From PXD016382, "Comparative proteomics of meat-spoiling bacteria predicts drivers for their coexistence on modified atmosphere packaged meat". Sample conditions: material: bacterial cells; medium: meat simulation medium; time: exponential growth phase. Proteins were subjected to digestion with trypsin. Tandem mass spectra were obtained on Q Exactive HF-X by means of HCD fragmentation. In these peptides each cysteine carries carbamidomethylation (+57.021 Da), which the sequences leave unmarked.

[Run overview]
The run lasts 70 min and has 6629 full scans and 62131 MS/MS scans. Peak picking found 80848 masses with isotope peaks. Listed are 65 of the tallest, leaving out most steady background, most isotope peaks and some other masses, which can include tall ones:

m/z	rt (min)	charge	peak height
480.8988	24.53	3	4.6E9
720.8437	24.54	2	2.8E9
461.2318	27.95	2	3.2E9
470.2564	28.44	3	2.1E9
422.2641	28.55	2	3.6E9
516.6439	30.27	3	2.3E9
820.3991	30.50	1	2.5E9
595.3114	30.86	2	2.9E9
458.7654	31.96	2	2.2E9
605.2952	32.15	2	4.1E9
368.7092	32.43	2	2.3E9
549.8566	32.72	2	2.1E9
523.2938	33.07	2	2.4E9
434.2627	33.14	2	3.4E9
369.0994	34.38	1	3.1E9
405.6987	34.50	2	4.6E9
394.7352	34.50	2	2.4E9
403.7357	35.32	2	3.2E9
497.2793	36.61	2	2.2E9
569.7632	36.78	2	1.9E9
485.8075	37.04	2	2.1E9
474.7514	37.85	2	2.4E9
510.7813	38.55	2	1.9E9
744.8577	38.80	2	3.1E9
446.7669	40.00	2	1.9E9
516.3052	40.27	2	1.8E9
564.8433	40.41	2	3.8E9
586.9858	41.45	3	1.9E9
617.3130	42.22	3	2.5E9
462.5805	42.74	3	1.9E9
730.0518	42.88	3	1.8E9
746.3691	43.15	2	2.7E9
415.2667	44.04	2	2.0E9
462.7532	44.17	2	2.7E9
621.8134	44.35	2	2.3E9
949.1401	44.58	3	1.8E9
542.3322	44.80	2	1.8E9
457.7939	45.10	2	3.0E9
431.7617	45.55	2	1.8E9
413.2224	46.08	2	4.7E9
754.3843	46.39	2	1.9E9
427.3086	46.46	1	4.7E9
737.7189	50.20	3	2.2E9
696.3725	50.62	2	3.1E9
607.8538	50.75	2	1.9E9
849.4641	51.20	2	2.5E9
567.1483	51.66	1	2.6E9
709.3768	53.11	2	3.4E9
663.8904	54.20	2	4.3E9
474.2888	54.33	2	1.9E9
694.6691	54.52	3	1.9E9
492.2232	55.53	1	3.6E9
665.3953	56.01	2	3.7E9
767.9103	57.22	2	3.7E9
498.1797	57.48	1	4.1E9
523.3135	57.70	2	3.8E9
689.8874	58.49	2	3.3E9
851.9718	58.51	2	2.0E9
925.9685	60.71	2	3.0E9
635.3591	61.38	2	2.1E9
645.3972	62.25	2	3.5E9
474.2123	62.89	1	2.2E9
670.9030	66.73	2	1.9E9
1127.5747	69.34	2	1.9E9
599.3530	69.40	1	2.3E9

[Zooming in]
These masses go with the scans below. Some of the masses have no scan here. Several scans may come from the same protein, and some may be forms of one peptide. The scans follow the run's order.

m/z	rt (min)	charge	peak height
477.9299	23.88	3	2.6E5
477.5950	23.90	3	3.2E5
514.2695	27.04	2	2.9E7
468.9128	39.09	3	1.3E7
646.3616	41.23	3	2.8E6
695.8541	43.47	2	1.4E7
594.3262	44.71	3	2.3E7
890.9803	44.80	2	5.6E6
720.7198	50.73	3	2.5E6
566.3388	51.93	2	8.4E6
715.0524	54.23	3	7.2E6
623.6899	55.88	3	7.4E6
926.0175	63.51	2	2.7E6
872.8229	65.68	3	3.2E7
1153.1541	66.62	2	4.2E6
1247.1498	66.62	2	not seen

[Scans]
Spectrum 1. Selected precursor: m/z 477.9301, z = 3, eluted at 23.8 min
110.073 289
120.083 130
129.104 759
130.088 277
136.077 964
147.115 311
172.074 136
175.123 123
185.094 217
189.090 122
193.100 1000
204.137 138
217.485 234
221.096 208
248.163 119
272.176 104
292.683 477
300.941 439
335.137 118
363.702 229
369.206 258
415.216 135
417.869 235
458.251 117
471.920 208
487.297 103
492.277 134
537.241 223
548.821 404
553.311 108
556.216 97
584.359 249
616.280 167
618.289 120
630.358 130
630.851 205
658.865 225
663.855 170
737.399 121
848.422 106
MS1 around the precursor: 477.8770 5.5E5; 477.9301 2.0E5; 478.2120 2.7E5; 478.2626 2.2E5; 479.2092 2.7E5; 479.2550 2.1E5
Matched peaks:
  136.08 Imm-Y
  292.68 y(5)++
  548.82 y(9)++
  584.36 y(5)+
  658.87 y(11)++
  471.92 precursor-NH3+++
  172.07 b(2)+
  492.28 y(8)++
  630.36 y(10)++
  175.12 y(1)+
  335.14 b(3)+
  272.18 y(2)+
  487.30 y(4)+
Proposed sequence: NGYIQRDPSKPR at M+1
Confidence in the match: almost certain, 99%
From: LexA repressor (lexA, A0AAW9JRL2)

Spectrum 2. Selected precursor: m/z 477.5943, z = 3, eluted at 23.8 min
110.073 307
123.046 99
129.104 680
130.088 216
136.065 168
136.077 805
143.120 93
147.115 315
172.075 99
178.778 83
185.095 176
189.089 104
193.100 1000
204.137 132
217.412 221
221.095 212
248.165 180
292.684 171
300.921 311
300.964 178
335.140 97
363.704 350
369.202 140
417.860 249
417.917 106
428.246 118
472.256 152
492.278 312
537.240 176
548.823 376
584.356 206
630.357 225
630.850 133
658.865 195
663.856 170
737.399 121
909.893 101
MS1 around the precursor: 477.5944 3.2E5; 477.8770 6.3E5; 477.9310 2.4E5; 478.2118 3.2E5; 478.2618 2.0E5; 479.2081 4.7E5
Matched peaks:
  136.08 Imm-Y
  548.82 y(9)++
  492.28 y(8)++
  630.36 y(10)++
  584.36 y(5)+
  658.87 y(11)++
  292.68 y(5)++
  428.25 y(7)++
  172.08 b(2)+
  335.14 b(3)+
Proposed sequence: NGYIQRDPSKPR
Confidence in the match: almost certain, 99%
From: LexA repressor (lexA, A0AAW9JRL2)

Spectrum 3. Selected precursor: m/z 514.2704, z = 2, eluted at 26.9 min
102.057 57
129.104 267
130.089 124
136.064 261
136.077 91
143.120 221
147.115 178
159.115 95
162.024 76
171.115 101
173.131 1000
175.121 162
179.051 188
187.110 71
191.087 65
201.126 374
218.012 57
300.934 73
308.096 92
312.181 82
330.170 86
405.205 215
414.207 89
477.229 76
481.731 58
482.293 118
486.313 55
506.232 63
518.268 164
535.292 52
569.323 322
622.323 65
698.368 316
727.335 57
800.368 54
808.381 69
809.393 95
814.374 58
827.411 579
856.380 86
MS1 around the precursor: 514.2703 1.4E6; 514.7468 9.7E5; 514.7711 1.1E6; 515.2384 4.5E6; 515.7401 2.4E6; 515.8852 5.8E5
Matched peaks:
  173.13 a(2)+
  827.41 y(7)+
  201.13 b(2)+
  569.32 y(5)+
  698.37 y(6)+
  143.12 int GI-CO
  405.21 y(7)-H2O++
  175.12 y(1)+
  482.29 y(4)+
  171.12 int GI
  809.39 y(7)-H2O+
  414.21 y(7)++
  330.17 b(3)+
  312.18 y(2)+
  102.06 Imm-E
Proposed sequence: SLEESGIHR
Confidence in the match: almost certain, 99%
From: Redox-sensing transcriptional repressor Rex (rex, A0AAW9K346)

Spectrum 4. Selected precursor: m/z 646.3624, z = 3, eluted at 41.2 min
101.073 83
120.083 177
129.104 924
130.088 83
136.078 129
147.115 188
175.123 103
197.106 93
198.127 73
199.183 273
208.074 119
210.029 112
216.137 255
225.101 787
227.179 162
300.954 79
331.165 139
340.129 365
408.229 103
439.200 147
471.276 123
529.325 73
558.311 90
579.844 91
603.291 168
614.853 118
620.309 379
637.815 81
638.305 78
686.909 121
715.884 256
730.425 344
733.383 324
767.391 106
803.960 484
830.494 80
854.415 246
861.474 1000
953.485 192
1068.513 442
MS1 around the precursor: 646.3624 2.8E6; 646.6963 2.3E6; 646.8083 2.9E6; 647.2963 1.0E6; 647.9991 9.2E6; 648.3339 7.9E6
Matched peaks:
  861.47 y(15)++
  803.96 y(14)++
  730.43 y(13)++
  216.14 b(2)+
  120.08 Imm-F
  331.17 b(3)+
  686.91 y(12)++
  175.12 y(1)+
  579.84 y(10)++
  101.07 Imm-Q
  830.49 y(7)+
  198.13 b(2)-H2O+
Proposed sequence: SKDFSTLTQVPSTTIRR
Confidence in the match: highly likely, 90%
From: Redox-sensing transcriptional repressor Rex (rex, A0AAW9K346)
Probably co-isolated: SHDVSFPDNFK [z=2] - y(1)+ 147.12, b(2)+ 225.10, b(3)+ 340.13, y(3)+ 408.23, b(4)+ 439.20, y(5)+ 620.31, y(7)+ 854.42, y(8)+ 953.49, y(9)+ 1068.51

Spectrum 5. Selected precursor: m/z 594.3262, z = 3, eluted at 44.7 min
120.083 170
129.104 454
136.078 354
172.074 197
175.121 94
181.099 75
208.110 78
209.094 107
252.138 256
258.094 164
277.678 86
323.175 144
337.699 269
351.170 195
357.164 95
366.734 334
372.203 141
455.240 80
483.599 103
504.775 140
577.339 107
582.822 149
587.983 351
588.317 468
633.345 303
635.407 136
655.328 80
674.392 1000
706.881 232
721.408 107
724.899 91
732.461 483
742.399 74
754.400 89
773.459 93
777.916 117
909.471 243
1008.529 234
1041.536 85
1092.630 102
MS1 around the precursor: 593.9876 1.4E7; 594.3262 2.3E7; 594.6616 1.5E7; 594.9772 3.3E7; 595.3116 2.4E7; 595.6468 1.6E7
Matched peaks:
  674.39 y(6)+
  337.70 y(6)++
  120.08 Imm-F
  577.34 y(5)+
  175.12 y(1)+
  773.46 y(7)+
Proposed sequence: SKDFSTLTQVPSTTIR
Confidence in the match: highly likely, 90%
Also possible: QPAAFTGVVGMKPTYGR at M+1 (less likely, 5%)
From: Redox-sensing transcriptional repressor Rex (rex, A0AAW9K346)

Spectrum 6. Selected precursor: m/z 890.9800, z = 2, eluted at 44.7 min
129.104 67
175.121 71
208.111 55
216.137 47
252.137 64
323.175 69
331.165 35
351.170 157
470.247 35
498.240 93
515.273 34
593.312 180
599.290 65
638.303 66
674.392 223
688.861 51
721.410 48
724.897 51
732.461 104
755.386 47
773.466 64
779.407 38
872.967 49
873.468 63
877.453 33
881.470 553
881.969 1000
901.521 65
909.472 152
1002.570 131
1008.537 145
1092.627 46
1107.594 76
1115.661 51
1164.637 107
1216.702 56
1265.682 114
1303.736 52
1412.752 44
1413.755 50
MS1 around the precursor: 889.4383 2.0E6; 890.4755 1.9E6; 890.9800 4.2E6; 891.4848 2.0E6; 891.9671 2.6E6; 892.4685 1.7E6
The same neutral mass as scan 5, in a different charge state and at about the same time. Recurring here: that scan's y(1)+, y(6)+ and y(7)+.
Matched peaks:
  674.39 y(6)+
  1002.57 y(9)+
  175.12 y(1)+
  901.52 y(8)+
  773.47 y(7)+
  1216.70 y(11)+
  1303.74 y(12)+
  1115.66 y(10)+
  216.14 b(2)+
  779.41 b(7)+
  331.17 b(3)+
Proposed sequence: SKDFSTLTQVPSTTIR
Confidence in the match: highly likely, 90%
From: Redox-sensing transcriptional repressor Rex (rex, A0AAW9K346)
Probably co-isolated: QPAAFTGVVGMKPTYGR [z=2] - y(5)+ 593.31, y(6)+ 721.41, y(8)+ 909.47, y(9)+ 1008.54, y(11)+ 1164.64, y(12)+ 1265.68, y(13)+ 1412.75

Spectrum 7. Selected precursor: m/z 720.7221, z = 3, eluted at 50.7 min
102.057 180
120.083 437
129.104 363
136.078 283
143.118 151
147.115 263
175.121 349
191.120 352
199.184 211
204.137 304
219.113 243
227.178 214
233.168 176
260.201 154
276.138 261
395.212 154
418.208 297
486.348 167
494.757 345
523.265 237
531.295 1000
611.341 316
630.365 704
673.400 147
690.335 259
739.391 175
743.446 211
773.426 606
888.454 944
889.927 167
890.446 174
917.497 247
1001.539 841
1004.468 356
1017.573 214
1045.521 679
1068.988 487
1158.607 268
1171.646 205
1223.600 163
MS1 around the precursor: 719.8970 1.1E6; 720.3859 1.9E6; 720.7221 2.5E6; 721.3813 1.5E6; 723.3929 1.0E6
Matched peaks:
  888.45 y(8)+
  1001.54 y(9)+
  1045.52 b(10)+
  773.43 y(7)+
  175.12 y(1)+
  494.76 b(9)++
  1158.61 b(11)+
  690.34 b(6)+
  523.27 b(10)++
  1171.65 y(11)+
  102.06 Imm-E
  486.35 y(4)+
Proposed sequence: IRGESM(ox)INAGILDGDDVIVR at M+1
Confidence in the match: highly likely, 90%
From: LexA repressor (lexA, A0AAW9JRL2)

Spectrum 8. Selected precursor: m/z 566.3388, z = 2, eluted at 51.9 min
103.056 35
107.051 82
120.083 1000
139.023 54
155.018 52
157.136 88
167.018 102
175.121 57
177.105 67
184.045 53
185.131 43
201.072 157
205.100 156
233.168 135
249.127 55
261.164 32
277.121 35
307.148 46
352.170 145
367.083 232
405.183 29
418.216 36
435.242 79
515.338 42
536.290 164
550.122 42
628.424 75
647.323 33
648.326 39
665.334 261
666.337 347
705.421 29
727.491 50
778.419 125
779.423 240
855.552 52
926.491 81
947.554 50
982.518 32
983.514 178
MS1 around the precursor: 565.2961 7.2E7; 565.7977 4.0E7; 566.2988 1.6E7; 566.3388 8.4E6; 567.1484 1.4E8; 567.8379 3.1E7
Matched peaks:
  120.08 Imm-F
  628.42 y(5)+
  175.12 y(1)+
  249.13 a(2)+
  855.55 y(7)+
  727.49 y(6)+
  515.34 y(4)+
  277.12 b(2)+
  405.18 b(3)+
Proposed sequence: FEQVILNIR
Confidence in the match: highly likely, 85%
From: HpcH/HpaI aldolase/citrate lyase family protein (RAK27_13175, A0AAW9JWD8)
Probably co-isolated: FGFIETPYR [z=2] - b(2)+ 205.10, b(3)+ 352.17, y(3)+ 435.24, y(4)+ 536.29, y(5)+ 665.33, y(6)+ 778.42, y(8)+ 982.52

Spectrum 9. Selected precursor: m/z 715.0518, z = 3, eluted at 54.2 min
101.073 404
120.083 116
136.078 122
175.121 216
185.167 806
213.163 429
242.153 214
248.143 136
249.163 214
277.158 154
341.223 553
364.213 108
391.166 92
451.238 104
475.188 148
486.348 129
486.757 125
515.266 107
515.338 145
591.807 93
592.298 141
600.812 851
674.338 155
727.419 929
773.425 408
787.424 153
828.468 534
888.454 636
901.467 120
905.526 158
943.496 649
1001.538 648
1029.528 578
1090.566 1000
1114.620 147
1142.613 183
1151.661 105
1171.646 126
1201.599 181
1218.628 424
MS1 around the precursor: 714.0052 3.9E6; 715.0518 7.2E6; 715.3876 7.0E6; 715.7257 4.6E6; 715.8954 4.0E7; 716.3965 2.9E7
Matched peaks:
  1001.54 y(9)+
  888.45 y(8)+
  1029.53 b(10)+
  773.43 y(7)+
  175.12 y(1)+
  242.15 int AGI
  1142.61 b(11)+
  674.34 b(6)+
  787.42 b(7)+
  1114.62 y(10)+
  486.35 y(4)+
  1171.65 y(11)+
  486.76 b(9)++
  901.47 b(8)+
  515.27 b(10)++
  451.24 b(8)++
Proposed sequence: IRGESMINAGILDGDDVIVR
Confidence in the match: almost certain, 99%
From: LexA repressor (lexA, A0AAW9JRL2)
Probably co-isolated: VIQFDTPDNILR [z=2] - b(2)+ 213.16, b(3)+ 341.22, y(4)+ 515.34, y(6)+ 727.42, y(7)+ 828.47, y(8)+ 943.50, y(9)+ 1090.57, y(10)+ 1218.63

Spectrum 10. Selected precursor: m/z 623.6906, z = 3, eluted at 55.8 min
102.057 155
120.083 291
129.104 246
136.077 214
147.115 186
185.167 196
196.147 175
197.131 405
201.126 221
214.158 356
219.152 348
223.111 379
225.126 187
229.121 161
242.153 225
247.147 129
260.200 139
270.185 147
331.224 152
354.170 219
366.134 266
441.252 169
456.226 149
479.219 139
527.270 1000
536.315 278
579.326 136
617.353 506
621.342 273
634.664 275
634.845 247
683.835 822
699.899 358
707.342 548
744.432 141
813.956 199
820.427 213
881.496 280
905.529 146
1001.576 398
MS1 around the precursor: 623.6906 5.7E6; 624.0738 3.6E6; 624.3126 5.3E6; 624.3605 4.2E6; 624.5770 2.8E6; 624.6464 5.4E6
Matched peaks:
  617.35 precursor-H2O+++
  699.90 y(11)++
  214.16 a(2)+
  881.50 y(7)+
  634.85 y(10)-NH3++
  129.10 y(1)-H2O+
  242.15 b(2)+
  354.17 b(3)-NH3+
  136.08 Imm-Y
  813.96 y(13)++
  225.13 b(2)-NH3+
  147.12 y(1)+
  441.25 y(7)++
  102.06 Imm-E
  744.43 y(6)+
  260.20 y(2)+
  579.33 y(9)++
Proposed sequence: QIEVLQYIHEQVQLK at M+1
Confidence in the match: almost certain, 99%
From: LexA repressor (lexA, A0AAW9JRL2)

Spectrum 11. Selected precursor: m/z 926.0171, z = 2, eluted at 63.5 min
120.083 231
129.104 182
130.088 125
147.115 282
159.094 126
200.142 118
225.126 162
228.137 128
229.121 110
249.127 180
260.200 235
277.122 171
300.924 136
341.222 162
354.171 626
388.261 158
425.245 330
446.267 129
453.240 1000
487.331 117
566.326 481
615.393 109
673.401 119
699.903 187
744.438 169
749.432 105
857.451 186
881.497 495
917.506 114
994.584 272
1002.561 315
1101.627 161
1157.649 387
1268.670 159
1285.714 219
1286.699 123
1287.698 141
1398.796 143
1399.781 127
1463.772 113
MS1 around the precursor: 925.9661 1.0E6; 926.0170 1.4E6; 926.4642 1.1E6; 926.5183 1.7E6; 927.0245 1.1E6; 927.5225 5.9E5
Matched peaks:
  453.24 b(4)+
  354.17 b(3)+
  881.50 y(7)+
  566.33 b(5)+
  1157.65 y(9)+
  425.25 a(4)+
  147.12 y(1)+
  994.58 y(8)+
  260.20 y(2)+
  1285.71 y(10)+
  699.90 y(11)++
  857.45 b(7)+
  129.10 y(1)-H2O+
  744.44 y(6)+
  225.13 b(2)+
  341.22 int VLQ
  1268.67 y(10)-NH3+
  388.26 y(3)+
  1398.80 y(11)+
  228.14 int QV
  130.09 y(1)-NH3+
  200.14 int QV-CO
  487.33 y(4)+
  917.51 precursor-NH3++
  1463.77 b(12)+
  229.12 int EV
  615.39 y(5)+
  749.43 y(12)++
Proposed sequence: (pyro)-QIEVLQYIHEQVQLK
Confidence in the match: almost certain, 99%
From: LexA repressor (lexA, A0AAW9JRL2)
Probably co-isolated: FEGTEDAVDTIVQAVEK [z=2] - b(2)+ 277.12, y(4)+ 446.27, y(6)+ 673.40, y(9)+ 1002.56, y(10)+ 1101.63, y(12)+ 1287.70

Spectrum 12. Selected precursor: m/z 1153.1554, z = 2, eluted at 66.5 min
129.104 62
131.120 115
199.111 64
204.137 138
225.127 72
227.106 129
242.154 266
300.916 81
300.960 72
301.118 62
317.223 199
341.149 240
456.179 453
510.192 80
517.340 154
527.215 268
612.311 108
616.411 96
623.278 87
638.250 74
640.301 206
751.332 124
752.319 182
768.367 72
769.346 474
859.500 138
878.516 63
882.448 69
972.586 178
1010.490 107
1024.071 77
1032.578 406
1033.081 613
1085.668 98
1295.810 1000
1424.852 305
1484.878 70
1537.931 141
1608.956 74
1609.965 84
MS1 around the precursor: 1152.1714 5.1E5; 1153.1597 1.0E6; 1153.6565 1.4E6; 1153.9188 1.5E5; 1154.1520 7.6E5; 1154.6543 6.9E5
Matched peaks:
  1295.81 y(12)+
  1033.08 y(19)++ 13C
  456.18 int PEND
  1032.58 y(19)++
  1424.85 y(13)+
  527.22 int PENDA
  242.15 b(2)+
  341.15 int PEN
  640.30 int PENDAL
  317.22 y(3)+
  972.59 y(9)+
  517.34 y(5)+
  1537.93 y(14)+
  204.14 y(2)+
  859.50 y(8)+
  227.11 int PE
  751.33 b(7)-NH3+
  1010.49 b(9)+
  1085.67 y(10)+
  616.41 y(6)+
  1024.07 y(19)-NH3++
  225.13 b(2)-NH3+
  768.37 b(7)+
  199.11 int PE-CO
  129.10 y(1)-H2O+
  301.12 int NDA
Proposed sequence: LQPENDALEPIILNEVSILGK
Confidence in the match: almost certain, 99%
From: LexA repressor (lexA, A0AAW9JRL2)

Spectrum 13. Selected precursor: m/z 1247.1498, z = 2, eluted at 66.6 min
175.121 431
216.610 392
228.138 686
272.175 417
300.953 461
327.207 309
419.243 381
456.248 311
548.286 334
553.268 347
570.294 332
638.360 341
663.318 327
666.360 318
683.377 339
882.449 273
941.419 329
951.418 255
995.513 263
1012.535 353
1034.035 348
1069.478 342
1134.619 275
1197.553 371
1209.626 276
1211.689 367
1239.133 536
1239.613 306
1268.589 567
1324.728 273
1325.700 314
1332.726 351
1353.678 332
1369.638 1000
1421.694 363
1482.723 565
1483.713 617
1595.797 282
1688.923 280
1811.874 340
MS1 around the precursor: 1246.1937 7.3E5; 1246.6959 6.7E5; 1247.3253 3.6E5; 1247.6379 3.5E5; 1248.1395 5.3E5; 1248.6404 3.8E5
Matched peaks:
  175.12 y(1)+
  666.36 y(11)++
Proposed sequence: SGYGYEVGHVLNVFDQILNVNR
Confidence in the match: about even, 60%
From: Redox-sensing transcriptional repressor Rex (rex, A0AAW9K346), if the peptide is right

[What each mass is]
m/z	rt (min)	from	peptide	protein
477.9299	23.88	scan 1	NGYIQRDPSKPR at M+1	lexA
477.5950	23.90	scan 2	NGYIQRDPSKPR	lexA
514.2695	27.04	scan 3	SLEESGIHR	rex
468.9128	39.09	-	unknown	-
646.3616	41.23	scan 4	SKDFSTLTQVPSTTIRR	rex
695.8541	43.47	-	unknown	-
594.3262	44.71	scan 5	SKDFSTLTQVPSTTIR	rex
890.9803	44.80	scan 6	SKDFSTLTQVPSTTIR	rex
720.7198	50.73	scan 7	IRGESM(ox)INAGILDGDDVIVR at M+1	lexA
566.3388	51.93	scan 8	FEQVILNIR	HpcH/HpaI aldolase/citrate lyase family protein (A0AAW9JWD8)
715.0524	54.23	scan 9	IRGESMINAGILDGDDVIVR	lexA
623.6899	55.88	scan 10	QIEVLQYIHEQVQLK at M+1	lexA
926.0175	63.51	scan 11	(pyro)-QIEVLQYIHEQVQLK	lexA
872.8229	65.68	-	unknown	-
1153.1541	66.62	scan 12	LQPENDALEPIILNEVSILGK	lexA
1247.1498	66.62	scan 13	SGYGYEVGHVLNVFDQILNVNR (uncertain)	rex, if the peptide is right

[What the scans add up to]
- Scans 1, 2, 7, 9, 10, 11 and 12: 4 peptides of LexA repressor (lexA, A0AAW9JRL2). These scans cover residues 9-23, 54-65, 124-143 and 177-197 of its 207 residues.
- Scans 3, 4, 5 and 6: 3 peptides of Redox-sensing transcriptional repressor Rex (rex, A0AAW9K346). These scans cover residues 27-35 and 38-54 of its 219 residues. Scan 13 may belong here too.